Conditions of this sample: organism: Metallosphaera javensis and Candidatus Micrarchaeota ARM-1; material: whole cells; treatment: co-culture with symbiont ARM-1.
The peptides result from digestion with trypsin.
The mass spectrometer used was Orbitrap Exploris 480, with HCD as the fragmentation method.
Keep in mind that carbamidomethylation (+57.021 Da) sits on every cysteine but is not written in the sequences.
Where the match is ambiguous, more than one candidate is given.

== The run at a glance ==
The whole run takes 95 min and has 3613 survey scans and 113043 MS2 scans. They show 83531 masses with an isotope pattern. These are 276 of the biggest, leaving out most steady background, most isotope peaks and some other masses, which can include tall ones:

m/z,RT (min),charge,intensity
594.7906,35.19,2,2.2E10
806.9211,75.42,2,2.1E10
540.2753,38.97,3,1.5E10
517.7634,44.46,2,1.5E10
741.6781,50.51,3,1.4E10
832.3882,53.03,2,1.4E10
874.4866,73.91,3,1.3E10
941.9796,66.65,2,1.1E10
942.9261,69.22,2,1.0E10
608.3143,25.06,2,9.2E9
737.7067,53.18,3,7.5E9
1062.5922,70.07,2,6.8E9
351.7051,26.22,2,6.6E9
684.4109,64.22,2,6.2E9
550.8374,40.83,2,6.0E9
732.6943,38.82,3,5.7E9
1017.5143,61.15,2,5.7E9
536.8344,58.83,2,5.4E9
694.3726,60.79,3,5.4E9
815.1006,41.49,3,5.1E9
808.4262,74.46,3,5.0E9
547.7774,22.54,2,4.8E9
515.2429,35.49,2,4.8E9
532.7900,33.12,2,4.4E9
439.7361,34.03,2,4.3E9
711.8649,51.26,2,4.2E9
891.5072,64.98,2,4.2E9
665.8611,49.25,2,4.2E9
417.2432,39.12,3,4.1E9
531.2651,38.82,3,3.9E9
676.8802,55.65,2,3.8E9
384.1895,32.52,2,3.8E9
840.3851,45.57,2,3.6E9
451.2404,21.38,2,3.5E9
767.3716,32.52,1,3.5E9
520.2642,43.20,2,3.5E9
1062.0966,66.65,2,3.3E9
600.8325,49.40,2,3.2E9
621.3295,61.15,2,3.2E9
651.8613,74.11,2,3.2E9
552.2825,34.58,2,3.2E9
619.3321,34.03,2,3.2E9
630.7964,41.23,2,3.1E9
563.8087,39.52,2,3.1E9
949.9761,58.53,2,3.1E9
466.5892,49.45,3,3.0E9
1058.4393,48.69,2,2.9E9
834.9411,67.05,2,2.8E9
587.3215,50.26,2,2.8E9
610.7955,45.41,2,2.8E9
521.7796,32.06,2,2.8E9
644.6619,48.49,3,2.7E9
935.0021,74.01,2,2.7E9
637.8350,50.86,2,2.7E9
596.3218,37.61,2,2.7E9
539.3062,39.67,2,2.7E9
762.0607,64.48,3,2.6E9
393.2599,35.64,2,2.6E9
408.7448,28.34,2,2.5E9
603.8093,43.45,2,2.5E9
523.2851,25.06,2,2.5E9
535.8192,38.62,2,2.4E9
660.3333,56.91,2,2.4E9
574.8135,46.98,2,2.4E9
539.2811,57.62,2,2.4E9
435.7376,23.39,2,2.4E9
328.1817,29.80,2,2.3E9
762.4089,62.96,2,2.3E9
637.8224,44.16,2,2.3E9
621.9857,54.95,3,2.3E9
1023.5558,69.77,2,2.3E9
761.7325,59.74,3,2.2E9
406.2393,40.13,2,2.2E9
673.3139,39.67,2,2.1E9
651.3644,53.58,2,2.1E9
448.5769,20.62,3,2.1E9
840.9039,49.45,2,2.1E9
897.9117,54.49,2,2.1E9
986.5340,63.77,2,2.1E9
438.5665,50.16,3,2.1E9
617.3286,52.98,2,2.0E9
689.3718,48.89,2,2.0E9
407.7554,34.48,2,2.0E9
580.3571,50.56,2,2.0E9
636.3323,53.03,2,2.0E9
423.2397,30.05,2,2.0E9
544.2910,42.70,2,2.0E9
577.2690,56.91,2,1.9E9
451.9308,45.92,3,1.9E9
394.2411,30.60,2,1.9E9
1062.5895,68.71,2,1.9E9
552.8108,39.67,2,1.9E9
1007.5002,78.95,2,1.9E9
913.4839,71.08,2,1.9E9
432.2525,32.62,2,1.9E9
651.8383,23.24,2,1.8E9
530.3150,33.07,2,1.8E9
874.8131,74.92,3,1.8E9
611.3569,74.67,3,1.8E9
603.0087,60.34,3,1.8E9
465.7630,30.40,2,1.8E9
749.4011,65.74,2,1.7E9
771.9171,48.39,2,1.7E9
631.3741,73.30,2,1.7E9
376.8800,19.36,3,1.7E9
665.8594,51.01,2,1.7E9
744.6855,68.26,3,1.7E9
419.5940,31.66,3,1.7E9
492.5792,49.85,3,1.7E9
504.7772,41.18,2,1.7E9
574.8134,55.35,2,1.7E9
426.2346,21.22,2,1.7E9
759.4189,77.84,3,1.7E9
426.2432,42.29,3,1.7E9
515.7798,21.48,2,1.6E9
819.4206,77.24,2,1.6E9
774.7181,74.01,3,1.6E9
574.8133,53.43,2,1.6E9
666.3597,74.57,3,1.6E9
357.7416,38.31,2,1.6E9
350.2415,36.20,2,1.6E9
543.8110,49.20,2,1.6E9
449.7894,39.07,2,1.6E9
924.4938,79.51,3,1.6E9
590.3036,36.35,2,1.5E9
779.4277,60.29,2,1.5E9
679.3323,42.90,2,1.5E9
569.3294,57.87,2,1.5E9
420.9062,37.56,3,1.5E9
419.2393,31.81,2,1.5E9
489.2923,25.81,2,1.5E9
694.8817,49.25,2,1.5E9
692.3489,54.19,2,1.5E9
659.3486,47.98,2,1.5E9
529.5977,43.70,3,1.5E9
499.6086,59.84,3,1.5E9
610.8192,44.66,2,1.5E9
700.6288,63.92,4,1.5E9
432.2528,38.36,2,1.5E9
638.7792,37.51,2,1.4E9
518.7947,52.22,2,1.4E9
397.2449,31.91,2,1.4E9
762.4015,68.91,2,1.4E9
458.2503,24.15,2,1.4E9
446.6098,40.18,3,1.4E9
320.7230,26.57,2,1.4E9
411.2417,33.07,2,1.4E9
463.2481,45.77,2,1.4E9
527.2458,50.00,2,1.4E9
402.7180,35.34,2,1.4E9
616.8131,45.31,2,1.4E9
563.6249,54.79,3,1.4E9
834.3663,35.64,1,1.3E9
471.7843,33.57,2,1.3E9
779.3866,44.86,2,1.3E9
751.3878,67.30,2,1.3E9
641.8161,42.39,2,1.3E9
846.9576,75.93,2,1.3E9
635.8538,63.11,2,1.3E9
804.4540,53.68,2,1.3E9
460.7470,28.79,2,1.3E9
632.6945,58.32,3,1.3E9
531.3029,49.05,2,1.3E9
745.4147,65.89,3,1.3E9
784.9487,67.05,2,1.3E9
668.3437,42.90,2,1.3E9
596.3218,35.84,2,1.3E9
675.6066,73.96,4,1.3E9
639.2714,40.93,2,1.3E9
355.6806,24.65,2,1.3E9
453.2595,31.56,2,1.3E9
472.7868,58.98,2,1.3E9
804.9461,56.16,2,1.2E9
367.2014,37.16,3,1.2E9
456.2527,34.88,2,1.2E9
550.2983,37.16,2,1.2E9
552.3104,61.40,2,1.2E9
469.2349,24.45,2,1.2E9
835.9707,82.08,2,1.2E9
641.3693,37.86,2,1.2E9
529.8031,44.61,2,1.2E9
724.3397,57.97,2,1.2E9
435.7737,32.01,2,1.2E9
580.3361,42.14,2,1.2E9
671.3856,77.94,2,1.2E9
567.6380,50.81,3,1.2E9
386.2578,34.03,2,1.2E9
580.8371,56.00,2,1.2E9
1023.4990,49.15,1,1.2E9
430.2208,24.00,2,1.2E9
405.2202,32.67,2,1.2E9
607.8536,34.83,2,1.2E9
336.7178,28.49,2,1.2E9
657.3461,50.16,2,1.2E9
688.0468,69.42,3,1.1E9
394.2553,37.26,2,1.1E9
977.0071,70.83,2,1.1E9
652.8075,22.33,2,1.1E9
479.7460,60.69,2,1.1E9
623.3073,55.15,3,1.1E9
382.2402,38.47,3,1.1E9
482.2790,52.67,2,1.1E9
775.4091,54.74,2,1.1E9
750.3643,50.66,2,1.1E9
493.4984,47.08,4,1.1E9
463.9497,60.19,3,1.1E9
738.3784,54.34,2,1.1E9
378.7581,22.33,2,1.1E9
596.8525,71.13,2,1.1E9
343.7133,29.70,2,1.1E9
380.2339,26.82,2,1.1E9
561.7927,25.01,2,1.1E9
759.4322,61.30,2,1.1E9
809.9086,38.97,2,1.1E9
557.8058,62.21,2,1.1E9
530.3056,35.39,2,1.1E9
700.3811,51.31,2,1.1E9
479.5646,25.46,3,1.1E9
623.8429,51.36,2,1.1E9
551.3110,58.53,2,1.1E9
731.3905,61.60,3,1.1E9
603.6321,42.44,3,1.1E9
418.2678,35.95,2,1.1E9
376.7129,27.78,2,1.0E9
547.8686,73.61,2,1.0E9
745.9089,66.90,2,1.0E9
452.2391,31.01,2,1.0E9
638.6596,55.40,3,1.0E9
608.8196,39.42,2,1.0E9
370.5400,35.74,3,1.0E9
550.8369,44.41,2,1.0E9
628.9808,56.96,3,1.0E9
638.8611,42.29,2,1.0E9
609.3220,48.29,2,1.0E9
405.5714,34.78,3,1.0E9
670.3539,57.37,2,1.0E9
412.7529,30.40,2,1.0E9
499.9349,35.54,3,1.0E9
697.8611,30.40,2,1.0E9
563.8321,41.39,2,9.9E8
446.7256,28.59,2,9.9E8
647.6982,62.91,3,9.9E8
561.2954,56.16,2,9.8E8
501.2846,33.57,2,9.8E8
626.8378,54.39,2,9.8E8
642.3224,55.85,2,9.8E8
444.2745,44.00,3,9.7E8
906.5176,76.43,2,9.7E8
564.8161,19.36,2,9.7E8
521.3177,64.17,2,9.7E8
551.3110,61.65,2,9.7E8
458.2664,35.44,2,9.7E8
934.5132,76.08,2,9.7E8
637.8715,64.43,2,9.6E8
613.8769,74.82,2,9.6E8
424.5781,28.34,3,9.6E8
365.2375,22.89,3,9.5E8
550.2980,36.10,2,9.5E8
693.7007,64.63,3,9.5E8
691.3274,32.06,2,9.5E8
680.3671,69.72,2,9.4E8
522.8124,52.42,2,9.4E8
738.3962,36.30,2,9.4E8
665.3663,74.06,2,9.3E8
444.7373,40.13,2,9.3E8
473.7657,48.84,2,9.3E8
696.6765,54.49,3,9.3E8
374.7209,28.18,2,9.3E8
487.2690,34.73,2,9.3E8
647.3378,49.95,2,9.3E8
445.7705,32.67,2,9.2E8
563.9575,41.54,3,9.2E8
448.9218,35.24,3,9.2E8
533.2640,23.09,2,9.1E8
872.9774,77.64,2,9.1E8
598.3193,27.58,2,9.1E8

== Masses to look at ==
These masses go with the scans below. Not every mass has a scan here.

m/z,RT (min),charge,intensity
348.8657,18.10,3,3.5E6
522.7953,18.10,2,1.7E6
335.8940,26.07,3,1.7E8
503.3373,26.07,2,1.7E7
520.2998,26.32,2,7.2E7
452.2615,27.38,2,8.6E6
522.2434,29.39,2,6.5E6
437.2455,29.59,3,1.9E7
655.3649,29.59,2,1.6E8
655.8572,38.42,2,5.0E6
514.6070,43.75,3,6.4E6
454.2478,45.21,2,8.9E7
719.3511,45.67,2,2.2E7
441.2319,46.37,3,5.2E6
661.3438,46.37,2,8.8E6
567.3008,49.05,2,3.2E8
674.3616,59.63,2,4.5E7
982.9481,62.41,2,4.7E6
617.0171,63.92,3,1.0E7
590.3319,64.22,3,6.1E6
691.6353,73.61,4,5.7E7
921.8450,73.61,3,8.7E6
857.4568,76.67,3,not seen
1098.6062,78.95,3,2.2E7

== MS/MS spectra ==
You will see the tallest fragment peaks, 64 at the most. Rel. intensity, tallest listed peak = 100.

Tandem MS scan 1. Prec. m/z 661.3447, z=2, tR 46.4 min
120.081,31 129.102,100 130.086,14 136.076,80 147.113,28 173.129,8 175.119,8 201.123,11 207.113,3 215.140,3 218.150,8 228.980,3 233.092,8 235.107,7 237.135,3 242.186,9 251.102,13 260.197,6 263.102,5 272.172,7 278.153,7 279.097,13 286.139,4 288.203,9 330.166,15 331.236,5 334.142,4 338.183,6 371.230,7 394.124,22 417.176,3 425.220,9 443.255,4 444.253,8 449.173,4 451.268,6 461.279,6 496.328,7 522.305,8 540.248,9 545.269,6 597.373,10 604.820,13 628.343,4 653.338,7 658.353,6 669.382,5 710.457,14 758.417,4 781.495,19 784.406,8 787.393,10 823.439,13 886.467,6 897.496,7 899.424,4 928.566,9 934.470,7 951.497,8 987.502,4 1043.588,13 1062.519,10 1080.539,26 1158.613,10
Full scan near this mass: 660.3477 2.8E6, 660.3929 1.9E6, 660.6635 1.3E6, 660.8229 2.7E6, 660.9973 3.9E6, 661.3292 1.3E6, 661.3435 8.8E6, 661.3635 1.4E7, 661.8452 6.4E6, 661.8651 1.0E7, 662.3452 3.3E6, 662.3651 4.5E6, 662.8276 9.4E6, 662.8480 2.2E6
Call: YDDFALTHVIK
ID confidence: 0.99
Fragment assignments: 129.102: y1-H2O, 136.076: Y immonium, 120.081: F immonium, 147.113: y1, 394.124: b3, 781.495: y7, 710.457: y6, 130.086: y1-NH3, 251.102: a2, 279.097: b2, 1043.588: y9, 597.373: y5, 1158.613: y10, 242.186: y2-H2O, 928.566: y8, 522.305: y9++, 235.107: int. DF-CO, 496.328: y4, 338.183: int. THV, 451.268: int. LTHV, 260.197: y2, 263.102: int. DF, 334.142: int. DFA, 215.140: int. LT, 237.135: int. HV

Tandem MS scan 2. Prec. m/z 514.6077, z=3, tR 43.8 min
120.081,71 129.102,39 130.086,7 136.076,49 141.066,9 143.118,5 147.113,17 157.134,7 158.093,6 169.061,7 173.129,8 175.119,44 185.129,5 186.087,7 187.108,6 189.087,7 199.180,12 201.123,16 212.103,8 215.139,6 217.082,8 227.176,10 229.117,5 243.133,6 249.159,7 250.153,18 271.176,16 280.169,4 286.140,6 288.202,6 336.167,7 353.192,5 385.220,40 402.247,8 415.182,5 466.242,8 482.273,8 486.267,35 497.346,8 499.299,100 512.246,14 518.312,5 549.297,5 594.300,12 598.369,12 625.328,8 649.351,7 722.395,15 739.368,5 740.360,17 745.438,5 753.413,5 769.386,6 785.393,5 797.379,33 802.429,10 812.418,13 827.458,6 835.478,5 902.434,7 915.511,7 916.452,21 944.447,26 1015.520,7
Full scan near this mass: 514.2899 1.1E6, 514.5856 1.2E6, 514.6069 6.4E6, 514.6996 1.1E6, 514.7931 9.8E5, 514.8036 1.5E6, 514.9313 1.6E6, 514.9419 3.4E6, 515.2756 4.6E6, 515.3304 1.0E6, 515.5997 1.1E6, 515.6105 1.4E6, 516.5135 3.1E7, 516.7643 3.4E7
Call: PREELDGFVPNIR
ID confidence: 0.99
Fragment assignments: 499.299: y4, 120.081: F immonium, 175.119: y1, 385.220: y3-NH3, 797.379: b7, 944.447: b8, 916.452: a8, 250.153: y4++, 740.360: b6, 201.123: int. LD-CO, 271.176: y2-NH3, 512.246: b4, 598.369: y5, 625.328: b5, 212.103: int. PN, 482.273: y4-NH3, 402.247: y3, 243.133: int. EL, 288.202: y2, 158.093: y1-NH3, 215.139: int. EL-CO, 286.140: int. LDG, 769.386: a7, 745.438: y6, 415.182: int. ELDG, 229.117: int. LD

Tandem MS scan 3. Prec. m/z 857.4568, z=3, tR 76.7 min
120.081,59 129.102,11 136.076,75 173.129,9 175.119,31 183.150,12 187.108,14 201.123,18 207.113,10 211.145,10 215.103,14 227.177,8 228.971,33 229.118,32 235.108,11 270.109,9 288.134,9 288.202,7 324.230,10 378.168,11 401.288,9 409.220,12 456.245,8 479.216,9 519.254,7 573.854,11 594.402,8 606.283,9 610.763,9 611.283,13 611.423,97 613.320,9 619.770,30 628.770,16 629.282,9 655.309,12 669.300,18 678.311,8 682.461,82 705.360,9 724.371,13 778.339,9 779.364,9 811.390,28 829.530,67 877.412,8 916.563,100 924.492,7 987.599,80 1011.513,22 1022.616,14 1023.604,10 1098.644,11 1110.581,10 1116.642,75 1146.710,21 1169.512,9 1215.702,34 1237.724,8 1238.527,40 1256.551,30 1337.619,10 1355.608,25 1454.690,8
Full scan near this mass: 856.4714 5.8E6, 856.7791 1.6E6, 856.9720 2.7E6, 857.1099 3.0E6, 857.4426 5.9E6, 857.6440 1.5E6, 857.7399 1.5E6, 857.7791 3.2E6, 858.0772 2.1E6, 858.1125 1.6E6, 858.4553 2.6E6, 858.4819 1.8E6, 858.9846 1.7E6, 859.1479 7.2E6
Call: VDYTGDKN[+0.9840]GFASVVEASFAPILIR
ID confidence: 0.90
Fragment assignments: 916.563: y8, 611.423: y5, 682.461: y6, 987.599: y9, 136.076: Y immonium, 1116.642: y10, 829.530: y7, 120.081: F immonium, 1238.527: b12-H2O, 1215.702: y11, 229.118: int. VE, 175.119: y1, 619.770: b12-H2O++, 1256.551: b12, 1355.608: b13, 669.300: b13-H2O++, 201.123: int. VE-CO, 628.770: b12++, 187.108: a2, 215.103: b2, 183.150: int. PI-CO, 235.108: int. SF, 1098.644: y10-H2O, 378.168: b3, 324.230: int. PIL, 211.145: int. PI, 1337.619: b13-H2O, 207.113: int. SF-CO, 1169.512: b11, 779.364: b7, 401.288: y3, 479.216: b4, 594.402: y5-NH3, 1454.690: b14, 678.311: b13++, 227.177: int. IL, 288.202: y2

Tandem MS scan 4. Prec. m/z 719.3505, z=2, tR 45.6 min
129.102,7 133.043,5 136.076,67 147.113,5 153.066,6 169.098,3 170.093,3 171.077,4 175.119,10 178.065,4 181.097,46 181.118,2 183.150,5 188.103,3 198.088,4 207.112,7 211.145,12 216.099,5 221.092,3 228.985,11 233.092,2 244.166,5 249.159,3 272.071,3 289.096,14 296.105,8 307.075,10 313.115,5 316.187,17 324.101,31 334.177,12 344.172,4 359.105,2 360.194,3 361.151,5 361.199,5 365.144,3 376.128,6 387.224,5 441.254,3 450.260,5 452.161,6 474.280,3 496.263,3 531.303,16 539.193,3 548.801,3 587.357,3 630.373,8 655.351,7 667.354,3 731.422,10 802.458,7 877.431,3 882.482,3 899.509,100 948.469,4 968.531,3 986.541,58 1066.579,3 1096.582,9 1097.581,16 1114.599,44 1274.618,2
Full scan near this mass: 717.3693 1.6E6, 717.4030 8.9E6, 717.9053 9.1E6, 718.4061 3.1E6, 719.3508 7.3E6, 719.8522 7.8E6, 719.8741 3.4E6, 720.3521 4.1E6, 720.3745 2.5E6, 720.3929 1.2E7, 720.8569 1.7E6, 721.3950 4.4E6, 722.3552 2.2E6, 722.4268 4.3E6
Call: YCQSPATVGLWR
ID confidence: 0.99
Fragment assignments: 899.509: y8, 136.076: Y immonium, 986.541: y9, 1114.599: y10, 324.101: b2, 531.303: y4, 1097.581: y10-NH3, 289.096: int. CQ, 731.422: y6, 175.119: y1, 1096.582: y10-H2O, 630.373: y5, 296.105: a2, 802.458: y7, 452.161: b3, 376.128: int. CQS, 450.260: y8++, 133.043: C(cam) immonium, 216.099: int. QS, 361.199: y2, 198.088: int. QS-H2O, 344.172: y2-NH3, 882.482: y8-NH3, 169.098: int. PA, 539.193: b4, 548.801: y10-H2O++, 474.280: y3, 441.254: y8-H2O++, 968.531: y9-H2O, 188.103: int. QS-CO, 1274.618: y11

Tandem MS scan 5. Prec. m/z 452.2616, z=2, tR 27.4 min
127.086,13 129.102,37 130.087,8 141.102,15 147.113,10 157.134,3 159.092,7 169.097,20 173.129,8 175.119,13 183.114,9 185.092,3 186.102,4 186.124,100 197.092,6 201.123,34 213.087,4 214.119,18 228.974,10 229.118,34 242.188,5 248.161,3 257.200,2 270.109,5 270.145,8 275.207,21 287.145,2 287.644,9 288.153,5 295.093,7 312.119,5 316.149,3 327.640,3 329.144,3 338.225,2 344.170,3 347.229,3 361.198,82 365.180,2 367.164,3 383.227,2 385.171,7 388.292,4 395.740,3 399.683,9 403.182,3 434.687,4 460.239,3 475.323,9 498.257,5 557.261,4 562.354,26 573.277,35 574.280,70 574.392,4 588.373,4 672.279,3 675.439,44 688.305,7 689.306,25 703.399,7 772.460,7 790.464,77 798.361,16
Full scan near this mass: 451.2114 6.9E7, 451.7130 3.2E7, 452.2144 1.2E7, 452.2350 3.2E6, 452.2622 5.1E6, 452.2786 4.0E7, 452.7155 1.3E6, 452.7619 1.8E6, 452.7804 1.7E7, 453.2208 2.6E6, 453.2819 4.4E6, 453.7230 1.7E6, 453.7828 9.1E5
Call: LSDAGLVTK
ID confidence: 0.55
Fragment assignments: 129.102: y1-H2O, 201.123: b2, 147.113: y1, 183.114: b2-H2O, 173.129: a2, 130.087: y1-NH3, 703.399: y7, 288.153: a3, 588.373: y6, 347.229: y3, 248.161: y2, 316.149: b3

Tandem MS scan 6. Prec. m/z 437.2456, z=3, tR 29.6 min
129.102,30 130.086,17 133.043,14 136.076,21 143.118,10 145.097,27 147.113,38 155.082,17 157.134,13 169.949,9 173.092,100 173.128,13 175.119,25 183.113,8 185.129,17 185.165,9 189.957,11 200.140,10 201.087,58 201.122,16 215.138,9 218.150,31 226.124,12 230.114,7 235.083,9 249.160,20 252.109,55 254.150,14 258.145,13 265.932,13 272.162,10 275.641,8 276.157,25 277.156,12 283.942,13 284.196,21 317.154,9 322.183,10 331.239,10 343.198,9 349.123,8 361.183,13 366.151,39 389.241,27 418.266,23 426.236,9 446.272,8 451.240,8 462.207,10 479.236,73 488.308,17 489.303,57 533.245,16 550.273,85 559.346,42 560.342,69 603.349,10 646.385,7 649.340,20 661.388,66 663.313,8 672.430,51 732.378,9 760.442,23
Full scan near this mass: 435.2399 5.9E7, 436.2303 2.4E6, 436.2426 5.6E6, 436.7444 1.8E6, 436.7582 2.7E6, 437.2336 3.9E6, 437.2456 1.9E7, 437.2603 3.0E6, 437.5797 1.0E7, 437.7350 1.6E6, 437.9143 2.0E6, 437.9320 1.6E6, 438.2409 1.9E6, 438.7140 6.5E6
Call: NHNLAVTAASLAK
ID confidence: 0.99
Fragment assignments: 173.092: int. TA, 550.273: b5, 479.236: b4, 560.342: y6, 661.388: y7, 489.303: y5, 252.109: b2, 366.151: b3, 147.113: y1, 218.150: y2, 129.102: y1-H2O, 145.097: int. TA-CO, 418.266: y4, 284.196: int. LAV, 649.340: b6, 155.082: int. TA-H2O, 130.086: y1-NH3, 185.129: int. LA, 533.245: b5-NH3, 201.122: y2-NH3, 157.134: int. LA-CO, 200.140: y2-H2O, 462.207: b4-NH3, 272.162: y6-NH3++, 343.198: int. AVTA, 235.083: b2-NH3, 732.378: b7-H2O, 349.123: b3-NH3, 451.240: a4, 275.641: b5++, 230.114: int. AAS

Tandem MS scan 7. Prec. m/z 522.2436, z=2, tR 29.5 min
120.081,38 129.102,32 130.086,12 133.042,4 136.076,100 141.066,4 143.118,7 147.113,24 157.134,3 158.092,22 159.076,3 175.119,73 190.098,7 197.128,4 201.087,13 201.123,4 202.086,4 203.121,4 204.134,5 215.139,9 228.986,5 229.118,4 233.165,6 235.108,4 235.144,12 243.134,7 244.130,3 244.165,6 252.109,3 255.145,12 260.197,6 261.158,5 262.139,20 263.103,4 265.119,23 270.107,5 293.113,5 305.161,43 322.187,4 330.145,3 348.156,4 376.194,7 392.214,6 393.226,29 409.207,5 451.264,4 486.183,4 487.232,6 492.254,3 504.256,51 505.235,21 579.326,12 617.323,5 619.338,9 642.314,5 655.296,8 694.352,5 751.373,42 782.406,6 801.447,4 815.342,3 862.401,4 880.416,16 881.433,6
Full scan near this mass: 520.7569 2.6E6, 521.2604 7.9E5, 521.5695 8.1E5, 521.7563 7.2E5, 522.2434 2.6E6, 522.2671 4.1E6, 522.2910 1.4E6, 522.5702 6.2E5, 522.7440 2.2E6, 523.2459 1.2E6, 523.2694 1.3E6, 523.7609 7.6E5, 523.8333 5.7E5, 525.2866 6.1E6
Call: YEGDQYLR
ID confidence: 0.99
Fragment assignments: 136.076: Y immonium, 175.119: y1, 751.373: y6, 265.119: a2, 158.092: y1-NH3, 880.416: y7, 579.326: y4, 376.194: y6++, 293.113: b2, 694.352: y5, 862.401: y7-H2O, 451.264: y3

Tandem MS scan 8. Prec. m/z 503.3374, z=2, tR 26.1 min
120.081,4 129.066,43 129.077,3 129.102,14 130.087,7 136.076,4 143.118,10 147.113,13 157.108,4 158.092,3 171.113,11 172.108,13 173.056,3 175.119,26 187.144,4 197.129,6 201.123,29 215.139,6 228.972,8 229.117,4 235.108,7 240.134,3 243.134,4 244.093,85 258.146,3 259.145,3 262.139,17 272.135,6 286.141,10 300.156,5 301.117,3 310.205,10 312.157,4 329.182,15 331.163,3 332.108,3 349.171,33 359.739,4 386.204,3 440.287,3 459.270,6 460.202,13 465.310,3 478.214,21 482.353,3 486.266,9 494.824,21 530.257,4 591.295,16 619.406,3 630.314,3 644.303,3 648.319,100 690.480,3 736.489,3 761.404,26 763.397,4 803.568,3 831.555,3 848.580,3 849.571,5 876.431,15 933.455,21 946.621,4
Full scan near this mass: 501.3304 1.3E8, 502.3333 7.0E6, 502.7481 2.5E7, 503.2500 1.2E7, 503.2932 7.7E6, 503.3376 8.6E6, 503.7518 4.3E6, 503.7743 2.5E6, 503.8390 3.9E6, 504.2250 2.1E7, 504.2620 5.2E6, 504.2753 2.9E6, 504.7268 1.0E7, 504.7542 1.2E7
Call: RLLVHVLR
ID confidence: 0.90
Fragment assignments: 175.119: y1, 494.824: precursor-NH3++, 310.205: b5++, 849.571: y7, 359.739: b6++, 157.108: y1-H2O, 831.555: b7, 803.568: a7, 619.406: b5, 736.489: y6, 482.353: b4, 465.310: b4-NH3, 158.092: y1-NH3

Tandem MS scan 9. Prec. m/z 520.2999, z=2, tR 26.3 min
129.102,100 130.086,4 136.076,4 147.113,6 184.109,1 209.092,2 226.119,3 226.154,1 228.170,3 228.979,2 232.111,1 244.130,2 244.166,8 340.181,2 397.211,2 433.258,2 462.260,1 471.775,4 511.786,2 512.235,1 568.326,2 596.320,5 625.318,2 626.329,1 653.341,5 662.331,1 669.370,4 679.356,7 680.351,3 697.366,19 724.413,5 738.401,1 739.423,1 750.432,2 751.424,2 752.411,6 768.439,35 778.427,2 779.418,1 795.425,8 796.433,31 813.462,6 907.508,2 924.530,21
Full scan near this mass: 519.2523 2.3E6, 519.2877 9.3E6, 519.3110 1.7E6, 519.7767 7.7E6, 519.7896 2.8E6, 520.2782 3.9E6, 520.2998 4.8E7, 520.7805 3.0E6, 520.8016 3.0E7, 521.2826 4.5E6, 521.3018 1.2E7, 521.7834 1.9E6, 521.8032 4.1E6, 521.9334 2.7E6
Call: RLYYTVKP
ID confidence: 0.90
Fragment assignments: 768.439: a6, 796.433: b6, 924.530: b7, 697.366: b5, 244.166: y2, 679.356: b5-H2O, 596.320: b4, 136.076: Y immonium, 669.370: a5, 433.258: b3, 907.508: b7-NH3, 778.427: b6-H2O, 340.181: b5-H2O++, 568.326: a4, 511.786: precursor-NH3++, 226.154: y2-H2O

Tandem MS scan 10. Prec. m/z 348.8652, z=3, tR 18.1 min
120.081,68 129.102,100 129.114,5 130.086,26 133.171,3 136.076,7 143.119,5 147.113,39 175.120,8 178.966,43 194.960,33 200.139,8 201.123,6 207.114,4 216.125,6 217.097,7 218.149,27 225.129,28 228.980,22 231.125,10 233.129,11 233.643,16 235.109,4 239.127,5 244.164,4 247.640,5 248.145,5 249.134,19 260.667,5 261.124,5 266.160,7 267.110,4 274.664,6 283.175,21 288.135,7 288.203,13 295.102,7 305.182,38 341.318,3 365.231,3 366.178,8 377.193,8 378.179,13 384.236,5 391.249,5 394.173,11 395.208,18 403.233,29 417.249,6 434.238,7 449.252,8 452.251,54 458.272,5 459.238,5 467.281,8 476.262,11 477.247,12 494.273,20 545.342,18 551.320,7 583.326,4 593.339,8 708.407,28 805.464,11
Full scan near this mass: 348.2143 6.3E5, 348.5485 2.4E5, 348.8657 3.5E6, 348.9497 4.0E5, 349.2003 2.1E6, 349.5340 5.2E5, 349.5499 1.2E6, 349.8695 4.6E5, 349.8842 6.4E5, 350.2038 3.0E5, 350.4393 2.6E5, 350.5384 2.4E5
Call: KHEVVFSAK
ID confidence: 0.99
Fragment assignments: 129.102: y1-H2O, 120.081: F immonium, 452.251: y4, 147.113: y1, 305.182: y3, 218.149: y2, 130.086: y1-NH3, 494.273: b4, 249.134: b2-NH3, 395.208: b3, 378.179: b3-NH3, 477.247: b4-NH3, 476.262: b4-H2O, 366.178: int. HEV, 377.193: b3-H2O, 593.339: b5, 200.139: y2-H2O, 266.160: b2, 551.320: y5, 434.238: y4-H2O, 217.097: int. FS-H2O, 201.123: y2-NH3, 239.127: b4-NH3++, 247.640: b4++, 267.110: int. HE, 235.109: int. FS, 207.114: int. FS-CO

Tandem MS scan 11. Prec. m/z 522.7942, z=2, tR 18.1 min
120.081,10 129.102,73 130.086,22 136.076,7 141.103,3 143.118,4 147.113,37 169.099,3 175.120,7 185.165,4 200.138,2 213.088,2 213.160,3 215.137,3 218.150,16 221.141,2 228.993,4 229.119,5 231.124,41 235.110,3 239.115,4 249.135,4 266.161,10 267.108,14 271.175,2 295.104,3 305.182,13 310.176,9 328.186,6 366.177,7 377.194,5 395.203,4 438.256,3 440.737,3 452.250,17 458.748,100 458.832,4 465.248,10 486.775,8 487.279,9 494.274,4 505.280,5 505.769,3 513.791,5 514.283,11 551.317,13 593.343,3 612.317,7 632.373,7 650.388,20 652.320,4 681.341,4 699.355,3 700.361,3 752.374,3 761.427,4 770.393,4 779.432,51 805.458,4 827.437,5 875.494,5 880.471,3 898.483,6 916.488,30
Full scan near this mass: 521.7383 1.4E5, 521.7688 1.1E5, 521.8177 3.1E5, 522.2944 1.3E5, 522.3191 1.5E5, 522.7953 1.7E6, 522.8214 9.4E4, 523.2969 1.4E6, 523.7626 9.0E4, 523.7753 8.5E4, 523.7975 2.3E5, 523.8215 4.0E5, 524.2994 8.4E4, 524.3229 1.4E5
The same neutral mass as scan 10, at another charge and at about the same time. Recurring here: scan 10's b3, b4, b5, y1, y2, y3, y4 and y5.
Call: KHEVVFSAK
ID confidence: 0.99
Fragment assignments: 458.748: y8++, 129.102: y1-H2O, 779.432: y7, 147.113: y1, 916.488: y8, 130.086: y1-NH3, 650.388: y6, 452.250: y4, 218.150: y2, 267.108: int. HE, 305.182: y3, 551.317: y5, 514.283: precursor-NH3++, 266.161: b2, 465.248: int. HEVV, 120.081: F immonium, 310.176: int. EVV-H2O, 366.177: int. HEV, 632.373: y6-H2O, 898.483: b8, 328.186: int. EVV, 513.791: precursor-H2O++, 377.194: b3-H2O, 827.437: b7, 229.119: int. EV, 249.135: b2-NH3, 494.274: b4, 239.115: int. HE-CO, 761.427: y7-H2O, 395.203: b3, 593.343: b5, 880.471: b8-H2O, 440.737: b8-H2O++, 235.110: int. FS, 200.138: y2-H2O

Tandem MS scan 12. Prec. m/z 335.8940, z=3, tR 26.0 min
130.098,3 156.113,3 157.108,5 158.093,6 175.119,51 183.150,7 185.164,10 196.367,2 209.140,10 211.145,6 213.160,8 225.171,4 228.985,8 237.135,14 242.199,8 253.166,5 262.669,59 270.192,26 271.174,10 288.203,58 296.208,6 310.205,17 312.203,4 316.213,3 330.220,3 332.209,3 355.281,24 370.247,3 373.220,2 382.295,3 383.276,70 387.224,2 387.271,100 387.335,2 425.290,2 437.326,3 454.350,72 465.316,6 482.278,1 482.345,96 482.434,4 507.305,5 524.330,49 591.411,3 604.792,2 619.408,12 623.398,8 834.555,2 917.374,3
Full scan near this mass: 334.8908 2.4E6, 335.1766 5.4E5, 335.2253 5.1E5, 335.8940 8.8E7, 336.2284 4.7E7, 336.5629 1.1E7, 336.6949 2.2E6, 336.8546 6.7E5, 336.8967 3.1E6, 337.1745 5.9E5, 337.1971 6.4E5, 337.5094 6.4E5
The same neutral mass as scan 8, in a different charge state and at about the same time. Shared peaks include that scan's b4, b5, b5++ and y1.
Call: RLLVHVLR
ID confidence: 0.99
Fragment assignments: 387.271: y3, 482.345: b4, 454.350: a4, 383.276: b3, 262.669: y4++, 288.203: y2, 175.119: y1, 524.330: y4, 270.192: b2, 355.281: a3, 310.205: b5++, 237.135: int. VH, 619.408: b5, 271.174: y2-NH3, 185.164: int. LV-CO, 209.140: int. VH-CO, 242.199: a2, 213.160: int. LV, 623.398: y5, 158.093: y1-NH3, 465.316: b4-NH3, 157.108: y1-H2O, 507.305: y4-NH3, 253.166: b2-NH3, 312.203: y5++, 370.247: y3-NH3, 591.411: a5, 330.220: precursor-NH3+++, 425.290: y7++

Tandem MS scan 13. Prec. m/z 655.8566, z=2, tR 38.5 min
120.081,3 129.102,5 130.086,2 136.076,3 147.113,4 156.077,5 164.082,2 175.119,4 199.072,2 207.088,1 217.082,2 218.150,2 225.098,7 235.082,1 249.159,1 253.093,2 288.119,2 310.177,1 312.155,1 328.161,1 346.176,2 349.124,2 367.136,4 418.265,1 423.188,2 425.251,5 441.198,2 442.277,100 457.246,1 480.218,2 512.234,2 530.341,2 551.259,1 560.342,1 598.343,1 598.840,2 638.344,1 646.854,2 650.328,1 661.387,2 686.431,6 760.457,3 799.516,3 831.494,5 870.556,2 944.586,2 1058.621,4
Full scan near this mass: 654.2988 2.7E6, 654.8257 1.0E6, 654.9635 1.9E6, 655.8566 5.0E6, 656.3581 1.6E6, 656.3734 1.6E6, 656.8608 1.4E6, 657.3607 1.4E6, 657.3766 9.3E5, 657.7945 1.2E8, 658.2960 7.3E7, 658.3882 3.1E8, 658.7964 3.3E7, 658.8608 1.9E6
Relative to scan 6, the neutral mass is about 0.98 Da heavier. The peaks in common include that scan's y1, y2, y4, y6 and y7. Moved by the same mass: scan 6's b2 to 253.093, b3 to 367.136, b4 to 480.218, b5 to 551.259, b6 to 650.328.
Call: N[+0.9840]HNLAVTAASLAK
ID confidence: 0.99
Fragment assignments: 225.098: a2, 129.102: y1-H2O, 831.494: y9, 147.113: y1, 367.136: b3, 1058.621: y11, 760.457: y8, 253.093: b2, 661.387: y7, 944.586: y10, 218.150: y2, 480.218: b4, 349.124: b3-H2O, 130.086: y1-NH3, 646.854: precursor-H2O++, 598.840: y12++ iso1, 418.265: y4, 551.259: b5, 598.343: y12++, 235.082: b2-H2O, 650.328: b6, 560.342: y6

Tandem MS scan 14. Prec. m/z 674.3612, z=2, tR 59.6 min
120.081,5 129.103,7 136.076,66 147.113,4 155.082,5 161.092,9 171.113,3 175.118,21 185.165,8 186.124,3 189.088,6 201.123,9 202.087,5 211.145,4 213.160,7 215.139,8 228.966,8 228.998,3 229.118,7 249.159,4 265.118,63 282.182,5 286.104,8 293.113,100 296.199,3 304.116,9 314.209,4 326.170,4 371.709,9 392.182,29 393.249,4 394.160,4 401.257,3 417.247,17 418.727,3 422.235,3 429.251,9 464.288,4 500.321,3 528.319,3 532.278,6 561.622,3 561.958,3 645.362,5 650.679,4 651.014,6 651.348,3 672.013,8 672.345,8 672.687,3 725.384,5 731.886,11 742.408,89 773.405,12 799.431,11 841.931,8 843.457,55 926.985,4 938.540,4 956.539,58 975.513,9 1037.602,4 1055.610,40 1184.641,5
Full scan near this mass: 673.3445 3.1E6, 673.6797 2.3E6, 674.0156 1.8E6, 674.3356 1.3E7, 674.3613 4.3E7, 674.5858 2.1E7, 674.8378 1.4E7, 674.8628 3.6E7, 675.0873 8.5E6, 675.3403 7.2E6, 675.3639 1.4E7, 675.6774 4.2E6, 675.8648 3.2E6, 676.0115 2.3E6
Call: YEVLTPLDIER
ID confidence: 0.99
Fragment assignments: 293.113: b2, 742.408: y6, 136.076: Y immonium, 265.118: a2, 956.539: y8, 843.457: y7, 1055.610: y9, 392.182: b3, 175.118: y1, 417.247: y3, 201.123: int. EV-CO, 371.709: y6++, 185.165: int. VL-CO, 215.139: int. LT, 213.160: int. VL, 229.118: int. EV, 532.278: y4, 645.362: y5, 1184.641: y10, 725.384: y6-NH3, 938.540: y8-H2O, 314.209: int. VLT, 326.170: int. PLD, 211.145: int. PL, 1037.602: y9-H2O, 296.199: int. VLT-H2O, 422.235: y7++

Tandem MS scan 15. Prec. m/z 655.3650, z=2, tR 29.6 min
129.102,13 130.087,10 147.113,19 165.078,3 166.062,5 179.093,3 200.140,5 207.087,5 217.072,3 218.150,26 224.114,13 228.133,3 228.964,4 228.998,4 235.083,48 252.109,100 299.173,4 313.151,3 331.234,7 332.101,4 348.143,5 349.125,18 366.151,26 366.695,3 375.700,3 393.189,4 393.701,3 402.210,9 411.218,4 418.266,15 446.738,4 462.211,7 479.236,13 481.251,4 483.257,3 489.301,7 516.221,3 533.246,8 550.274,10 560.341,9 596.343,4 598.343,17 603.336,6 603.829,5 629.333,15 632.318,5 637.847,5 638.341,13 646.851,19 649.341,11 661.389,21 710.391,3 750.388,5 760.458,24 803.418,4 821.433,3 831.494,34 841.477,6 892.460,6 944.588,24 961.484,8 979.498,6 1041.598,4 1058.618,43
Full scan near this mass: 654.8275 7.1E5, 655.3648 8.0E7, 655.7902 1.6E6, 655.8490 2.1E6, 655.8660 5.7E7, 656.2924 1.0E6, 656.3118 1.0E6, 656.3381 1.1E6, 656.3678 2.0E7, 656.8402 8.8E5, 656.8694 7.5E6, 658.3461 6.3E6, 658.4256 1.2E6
Same neutral mass as scan 6, in a different charge state and at about the same time. Shared peaks include scan 6's b5, b6, y1, y2, y4, y5, y6 and y7.
Call: NHNLAVTAASLAK
ID confidence: 0.99
Fragment assignments: 252.109: b2, 235.083: b2-NH3, 1058.618: y11, 831.494: y9, 218.150: y2, 366.151: b3, 944.588: y10, 760.458: y8, 661.389: y7, 147.113: y1, 646.851: precursor-NH3++, 349.125: b3-NH3, 598.343: y12++, 418.266: y4, 224.114: a2, 479.236: b4, 129.102: y1-H2O, 649.341: b6, 550.274: b5, 130.087: y1-NH3, 402.210: b8-H2O++, 560.341: y6, 961.484: b10-H2O, 533.246: b5-NH3, 489.301: y5, 462.211: b4-NH3, 331.234: y3, 979.498: b10, 892.460: b9, 200.140: y2-H2O, 348.143: b3-H2O, 750.388: b7, 632.318: b6-NH3, 411.218: b8++, 481.251: b10-H2O++, 803.418: b8-H2O, 1041.598: y11-NH3, 299.173: int. NLA, 446.738: b9++, 375.700: b7++, 821.433: b8, 366.695: b7-H2O++, 228.133: int. NL

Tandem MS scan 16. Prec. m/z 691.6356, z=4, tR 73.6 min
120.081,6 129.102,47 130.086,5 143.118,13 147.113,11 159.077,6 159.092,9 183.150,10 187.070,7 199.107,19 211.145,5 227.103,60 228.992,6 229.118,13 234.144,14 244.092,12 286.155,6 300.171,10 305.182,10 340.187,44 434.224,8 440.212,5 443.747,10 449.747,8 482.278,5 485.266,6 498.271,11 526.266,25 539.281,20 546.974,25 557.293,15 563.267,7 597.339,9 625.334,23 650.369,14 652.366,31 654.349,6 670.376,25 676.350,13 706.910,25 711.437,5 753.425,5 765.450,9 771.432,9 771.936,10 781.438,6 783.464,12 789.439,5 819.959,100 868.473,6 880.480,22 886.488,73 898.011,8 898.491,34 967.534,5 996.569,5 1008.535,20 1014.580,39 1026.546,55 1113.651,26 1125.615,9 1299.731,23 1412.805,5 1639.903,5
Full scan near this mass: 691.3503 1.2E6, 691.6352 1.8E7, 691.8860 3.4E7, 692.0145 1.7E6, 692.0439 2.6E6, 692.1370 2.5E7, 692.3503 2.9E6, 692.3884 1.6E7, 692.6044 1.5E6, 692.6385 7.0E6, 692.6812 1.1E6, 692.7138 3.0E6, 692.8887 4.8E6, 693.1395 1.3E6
Call: EGEKILIDAGVPEIWVKPLLEEASK
ID confidence: 0.99
Fragment assignments: 819.959: y14++, 886.488: y8, 227.103: int. PE, 1026.546: b10, 129.102: y1-H2O, 340.187: int. PEI, 1014.580: y9, 898.491: b8, 652.366: b6-H2O, 1113.651: y10, 706.910: y12++, 526.266: int. PEIW, 670.376: b6, 546.974: y14+++, 1299.731: y11, 625.334: int. PEIWV, 880.480: b8-H2O, 539.281: b5-H2O, 1008.535: b10-H2O, 199.107: int. PE-CO, 557.293: b5, 234.144: y2, 650.369: y11++, 229.118: int. ID, 676.350: y6, 244.092: int. DAG, 783.464: b7, 147.113: y1, 183.150: int. PL-CO, 300.171: int. IW, 305.182: y3, 443.747: y8++, 771.936: y13++ iso1, 1125.615: b11, 765.450: b7-H2O, 771.432: y13++, 159.092: W immonium, 449.747: b8++, 898.011: y16++, 434.224: y4, 563.267: y5, 187.070: b2, 159.077: a2, 868.473: y8-H2O, 485.266: b9++, 286.155: int. WV, 789.439: y7, 753.425: int. PEIWVK, 130.086: y1-NH3, 1412.805: y12, 211.145: int. PL, 996.569: y9-H2O

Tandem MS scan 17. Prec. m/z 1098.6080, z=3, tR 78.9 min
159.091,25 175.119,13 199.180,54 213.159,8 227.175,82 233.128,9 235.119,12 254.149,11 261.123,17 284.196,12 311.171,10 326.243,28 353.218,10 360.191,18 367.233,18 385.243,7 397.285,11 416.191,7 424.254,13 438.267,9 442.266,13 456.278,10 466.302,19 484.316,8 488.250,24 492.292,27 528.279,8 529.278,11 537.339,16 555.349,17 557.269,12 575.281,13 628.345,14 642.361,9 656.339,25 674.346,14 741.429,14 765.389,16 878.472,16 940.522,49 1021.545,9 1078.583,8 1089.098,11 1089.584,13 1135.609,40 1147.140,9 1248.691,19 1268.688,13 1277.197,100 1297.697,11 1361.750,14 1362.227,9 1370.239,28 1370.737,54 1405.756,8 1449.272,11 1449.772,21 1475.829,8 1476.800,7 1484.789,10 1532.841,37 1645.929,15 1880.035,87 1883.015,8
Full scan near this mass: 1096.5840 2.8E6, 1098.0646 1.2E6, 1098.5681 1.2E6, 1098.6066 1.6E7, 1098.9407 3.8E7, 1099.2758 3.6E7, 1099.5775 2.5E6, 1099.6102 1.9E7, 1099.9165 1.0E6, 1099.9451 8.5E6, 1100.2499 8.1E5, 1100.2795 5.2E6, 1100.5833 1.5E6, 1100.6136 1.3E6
Call: ILVASAWPYVQSVPHLGNLIGSILSADVFAR
ID confidence: 0.99
Fragment assignments: 1277.197: y24++, 1880.035: y18, 227.175: b2, 199.180: a2, 1370.737: y25++ iso1, 940.522: y18++, 1135.609: y11, 1532.841: y15, 1370.239: y25++, 326.243: b3, 492.292: y4, 159.091: W immonium, 488.250: int. PYVQ, 1449.772: y27++ iso1, 466.302: b5-H2O, 1248.691: y12, 360.191: int. PYV, 261.123: int. PY, 555.349: b6, 765.389: y7, 878.472: y8, 537.339: b6-H2O, 1645.929: y16, 674.346: int. PYVQSV, 741.429: b7, 175.119: y1, 575.281: int. PYVQS, 1268.688: y24-NH3++, 235.119: int. PH, 284.196: int. LVA, 1089.098: y21-NH3++, 397.285: b4, 1449.272: y27++, 1297.697: b12-H2O, 1484.789: y28++, 1147.140: y22++, 233.128: int. PY-CO, 1078.583: y10, 1475.829: y14, 484.316: b5, 1405.756: y26++, 213.159: int. LV, 416.191: int. ASAW, 385.243: int. ILSA

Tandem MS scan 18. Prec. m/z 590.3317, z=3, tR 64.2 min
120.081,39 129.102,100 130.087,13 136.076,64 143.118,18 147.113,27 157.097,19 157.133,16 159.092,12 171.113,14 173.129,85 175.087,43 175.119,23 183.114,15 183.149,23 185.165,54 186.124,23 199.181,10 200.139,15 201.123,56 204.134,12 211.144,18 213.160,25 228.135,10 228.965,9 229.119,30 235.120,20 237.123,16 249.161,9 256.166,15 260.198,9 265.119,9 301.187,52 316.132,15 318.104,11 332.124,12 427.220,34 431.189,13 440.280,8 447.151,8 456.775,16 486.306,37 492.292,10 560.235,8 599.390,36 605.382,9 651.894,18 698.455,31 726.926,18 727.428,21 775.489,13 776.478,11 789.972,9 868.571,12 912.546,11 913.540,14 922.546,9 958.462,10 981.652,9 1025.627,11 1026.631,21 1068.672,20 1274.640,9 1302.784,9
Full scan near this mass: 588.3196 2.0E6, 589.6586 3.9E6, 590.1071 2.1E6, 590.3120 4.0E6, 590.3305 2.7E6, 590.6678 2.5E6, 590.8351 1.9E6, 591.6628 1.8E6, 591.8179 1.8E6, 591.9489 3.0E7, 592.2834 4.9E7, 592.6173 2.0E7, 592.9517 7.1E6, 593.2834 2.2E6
Call: LDW[+15.9949]EVELGIVIGKPGK
ID confidence: 0.90
Fragment assignments: 129.102: y1-H2O, 201.123: a2, 301.187: y3, 486.306: y5, 599.390: y6, 698.455: y7, 229.119: b2, 147.113: y1, 186.124: y2-H2O, 130.087: y1-NH3, 431.189: b3, 868.571: y9, 159.092: W immonium, 204.134: y2, 958.462: b8, 605.382: y12++, 981.652: y10, 560.235: b4, 447.151: int. DW[+15.9949]E

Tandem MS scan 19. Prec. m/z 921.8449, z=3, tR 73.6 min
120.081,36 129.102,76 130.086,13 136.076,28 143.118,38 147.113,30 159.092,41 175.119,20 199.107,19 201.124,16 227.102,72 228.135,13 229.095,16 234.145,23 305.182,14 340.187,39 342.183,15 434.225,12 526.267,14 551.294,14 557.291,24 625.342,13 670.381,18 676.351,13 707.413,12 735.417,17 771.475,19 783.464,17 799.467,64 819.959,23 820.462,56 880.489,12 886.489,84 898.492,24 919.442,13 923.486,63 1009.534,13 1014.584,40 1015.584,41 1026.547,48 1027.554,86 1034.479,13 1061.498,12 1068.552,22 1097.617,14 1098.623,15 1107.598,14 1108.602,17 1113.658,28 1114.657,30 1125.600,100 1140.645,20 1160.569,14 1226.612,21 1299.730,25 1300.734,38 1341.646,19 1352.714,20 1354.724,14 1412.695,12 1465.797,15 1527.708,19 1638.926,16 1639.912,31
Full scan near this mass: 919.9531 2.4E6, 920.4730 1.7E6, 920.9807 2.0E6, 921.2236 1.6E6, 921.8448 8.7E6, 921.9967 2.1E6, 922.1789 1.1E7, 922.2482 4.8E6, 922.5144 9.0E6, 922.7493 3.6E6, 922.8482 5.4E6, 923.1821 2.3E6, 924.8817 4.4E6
Same neutral mass as scan 16, at another charge and at about the same time. The peaks in common include scan 16's y3, y4, y6, y8, y9, y10, y11 and y14++.
Call: EGEKILIDAGVPEIWVKPLLEEASK
ID confidence: 0.99
Fragment assignments: 886.489: y8, 129.102: y1-H2O, 1026.547: b10, 159.092: W immonium, 1015.584: y9 iso1, 1014.584: y9, 340.187: int. PEI, 1300.734: y11 iso1, 147.113: y1, 1114.657: y10 iso1, 1113.658: y10, 1299.730: y11, 898.492: b8, 557.291: b5, 819.959: y14++, 234.145: y2, 670.381: b6, 783.464: b7, 1108.602: b11-H2O iso1, 1638.926: y14, 305.182: y3, 526.267: int. PEIW, 1107.598: b11-H2O, 676.351: y6, 130.086: y1-NH3, 228.135: int. AGV, 434.225: y4
Probable second peptide in the scan: IREVTSIPMIVDADTGFGEAINVYR (3+), giving 175.119: y1, 551.294: y4, 735.417: y6, 799.467: b7, 1068.552: y9, 1140.645: b10, 1226.612: y11, 1341.646: y12, 1527.708: y14

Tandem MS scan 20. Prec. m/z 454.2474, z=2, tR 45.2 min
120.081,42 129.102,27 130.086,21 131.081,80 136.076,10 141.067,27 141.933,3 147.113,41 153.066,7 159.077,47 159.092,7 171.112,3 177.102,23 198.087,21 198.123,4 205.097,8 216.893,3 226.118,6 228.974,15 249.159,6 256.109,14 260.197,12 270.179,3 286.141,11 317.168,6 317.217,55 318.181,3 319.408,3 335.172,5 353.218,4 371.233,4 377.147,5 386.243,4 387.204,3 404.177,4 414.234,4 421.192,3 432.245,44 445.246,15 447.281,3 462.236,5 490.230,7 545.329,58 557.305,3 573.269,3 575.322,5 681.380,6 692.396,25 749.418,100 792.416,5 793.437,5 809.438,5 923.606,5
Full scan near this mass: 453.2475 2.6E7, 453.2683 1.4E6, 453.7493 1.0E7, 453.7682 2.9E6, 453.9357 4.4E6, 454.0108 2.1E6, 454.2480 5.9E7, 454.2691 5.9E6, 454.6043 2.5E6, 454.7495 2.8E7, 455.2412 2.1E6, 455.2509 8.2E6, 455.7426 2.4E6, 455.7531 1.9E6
Call: GTGFLDGLK
ID confidence: 0.99
Fragment assignments: 749.418: y7, 131.081: a2, 545.329: y5, 317.217: y3, 159.077: b2, 432.245: y4, 120.081: F immonium, 147.113: y1, 129.102: y1-H2O, 141.067: b2-H2O, 692.396: y6, 177.102: int. GF-CO, 198.087: b3-H2O, 130.086: y1-NH3, 445.246: precursor-H2O++, 260.197: y2, 286.141: int. LDG, 205.097: int. GF, 414.234: y4-H2O, 573.269: b6-H2O, 318.181: int. GFL, 171.112: int. GL

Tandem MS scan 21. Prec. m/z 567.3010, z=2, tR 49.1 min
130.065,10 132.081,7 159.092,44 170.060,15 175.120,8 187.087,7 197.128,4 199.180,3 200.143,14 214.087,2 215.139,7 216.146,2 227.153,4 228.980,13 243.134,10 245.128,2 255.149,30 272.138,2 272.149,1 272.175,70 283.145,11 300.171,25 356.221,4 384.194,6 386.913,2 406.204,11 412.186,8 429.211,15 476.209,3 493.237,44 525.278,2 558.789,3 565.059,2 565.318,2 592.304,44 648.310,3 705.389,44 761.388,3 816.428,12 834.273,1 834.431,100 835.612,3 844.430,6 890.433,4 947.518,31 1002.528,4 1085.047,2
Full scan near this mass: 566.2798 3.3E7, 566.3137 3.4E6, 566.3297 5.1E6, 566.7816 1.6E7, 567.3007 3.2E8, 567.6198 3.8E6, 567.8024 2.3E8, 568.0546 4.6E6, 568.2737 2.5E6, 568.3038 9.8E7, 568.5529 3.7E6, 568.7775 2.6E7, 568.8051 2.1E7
Call: WLELVSGSSR
ID confidence: 0.90
Also possible: WLEIVSGSSR (prob. 0.10)
Fragment assignments (top candidate): 834.431: y8, 272.175: a2, 159.092: W immonium, 592.304: y6, 493.237: y5, 705.389: y7, 947.518: y9, 300.171: b2, 429.211: b3, 816.428: y8-H2O, 406.204: y4, 243.134: int. LE, 175.120: y1, 215.139: int. LE-CO, 356.221: int. LEL, 476.209: y5-NH3, 558.789: precursor-NH3++, 245.128: y2-NH3

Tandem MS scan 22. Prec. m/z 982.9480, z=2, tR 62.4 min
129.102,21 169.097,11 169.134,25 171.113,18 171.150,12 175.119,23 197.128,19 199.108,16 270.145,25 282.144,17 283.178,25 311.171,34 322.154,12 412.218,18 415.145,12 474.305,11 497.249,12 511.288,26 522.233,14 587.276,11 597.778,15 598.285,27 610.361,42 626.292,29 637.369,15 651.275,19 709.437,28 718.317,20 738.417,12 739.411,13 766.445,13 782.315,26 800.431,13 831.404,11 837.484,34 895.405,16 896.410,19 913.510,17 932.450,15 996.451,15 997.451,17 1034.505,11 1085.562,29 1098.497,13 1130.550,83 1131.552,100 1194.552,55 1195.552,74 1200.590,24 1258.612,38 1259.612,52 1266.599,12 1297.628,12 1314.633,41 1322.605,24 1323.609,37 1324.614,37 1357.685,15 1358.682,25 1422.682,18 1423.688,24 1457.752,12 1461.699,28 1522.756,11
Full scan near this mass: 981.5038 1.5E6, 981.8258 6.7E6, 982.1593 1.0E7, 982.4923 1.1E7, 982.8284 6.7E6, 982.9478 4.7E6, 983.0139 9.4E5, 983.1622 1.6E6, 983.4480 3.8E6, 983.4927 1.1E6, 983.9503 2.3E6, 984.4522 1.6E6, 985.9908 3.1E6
Call: ESTDAFNDGDLYYTVVR
ID confidence: 0.99
Fragment assignments: 1314.633: y11, 1085.562: y9, 1461.699: y12, 1200.590: y10, 175.119: y1, 913.510: y7, 637.369: y5, 800.431: y6, 415.145: b4-H2O, 474.305: y4
Probable second peptide in the scan: VSTPVNWEPGKEVVVGAPTTLMEAEM[+15.9949]R (3+), giving 322.154: y2, 522.233: y4, 651.275: y5, 782.315: y6, 895.405: y7, 996.451: y8, 1194.552: y10, 1322.605: y12

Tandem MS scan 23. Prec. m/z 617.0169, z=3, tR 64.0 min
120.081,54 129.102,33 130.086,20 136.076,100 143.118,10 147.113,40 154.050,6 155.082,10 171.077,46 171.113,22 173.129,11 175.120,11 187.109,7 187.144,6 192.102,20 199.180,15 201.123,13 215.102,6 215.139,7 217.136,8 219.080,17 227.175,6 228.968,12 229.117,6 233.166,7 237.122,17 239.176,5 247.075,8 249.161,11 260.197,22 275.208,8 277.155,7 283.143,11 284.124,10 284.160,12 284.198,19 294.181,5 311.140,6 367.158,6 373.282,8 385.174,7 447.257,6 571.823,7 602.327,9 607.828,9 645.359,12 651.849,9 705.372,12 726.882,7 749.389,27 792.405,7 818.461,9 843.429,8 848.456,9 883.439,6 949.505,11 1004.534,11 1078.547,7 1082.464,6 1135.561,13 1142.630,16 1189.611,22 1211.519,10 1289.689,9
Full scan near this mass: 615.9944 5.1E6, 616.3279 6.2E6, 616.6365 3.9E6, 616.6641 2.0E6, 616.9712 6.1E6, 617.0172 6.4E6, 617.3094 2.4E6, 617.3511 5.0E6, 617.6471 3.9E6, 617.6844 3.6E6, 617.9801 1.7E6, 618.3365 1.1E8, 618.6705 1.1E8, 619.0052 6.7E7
Call: IGLIYFGGQYNHLILK
ID confidence: 0.99
Fragment assignments: 136.076: Y immonium, 120.081: F immonium, 147.113: y1, 129.102: y1-H2O, 171.113: b2, 260.197: y2, 130.086: y1-NH3, 284.198: b3, 1142.630: y10, 199.180: int. LI-CO, 645.359: y11++, 283.143: int. YF-CO, 949.505: b9, 249.161: int. IY-CO, 143.118: a2, 1289.689: y11, 373.282: y3, 277.155: int. IY, 571.823: y10++, 726.882: y12++, 447.257: int. GLIY, 187.144: y3++, 311.140: int. YF, 227.175: int. LI

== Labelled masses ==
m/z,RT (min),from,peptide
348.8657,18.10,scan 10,KHEVVFSAK
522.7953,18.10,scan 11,KHEVVFSAK
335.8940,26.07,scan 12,RLLVHVLR
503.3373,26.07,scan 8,RLLVHVLR
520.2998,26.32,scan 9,RLYYTVKP
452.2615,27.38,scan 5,LSDAGLVTK (uncertain)
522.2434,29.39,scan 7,YEGDQYLR
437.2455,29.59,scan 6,NHNLAVTAASLAK
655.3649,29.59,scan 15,NHNLAVTAASLAK
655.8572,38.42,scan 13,N[+0.9840]HNLAVTAASLAK
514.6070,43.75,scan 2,PREELDGFVPNIR
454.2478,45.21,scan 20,GTGFLDGLK
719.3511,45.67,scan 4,YCQSPATVGLWR
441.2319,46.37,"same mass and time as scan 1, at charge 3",YDDFALTHVIK
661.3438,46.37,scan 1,YDDFALTHVIK
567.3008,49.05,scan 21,WLELVSGSSR
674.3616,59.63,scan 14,YEVLTPLDIER
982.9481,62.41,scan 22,ESTDAFNDGDLYYTVVR
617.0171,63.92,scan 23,IGLIYFGGQYNHLILK
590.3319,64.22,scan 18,LDW[+15.9949]EVELGIVIGKPGK
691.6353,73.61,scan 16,EGEKILIDAGVPEIWVKPLLEEASK
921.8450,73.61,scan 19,EGEKILIDAGVPEIWVKPLLEEASK
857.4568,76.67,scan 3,VDYTGDKN[+0.9840]GFASVVEASFAPILIR
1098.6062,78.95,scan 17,ILVASAWPYVQSVPHLGNLIGSILSADVFAR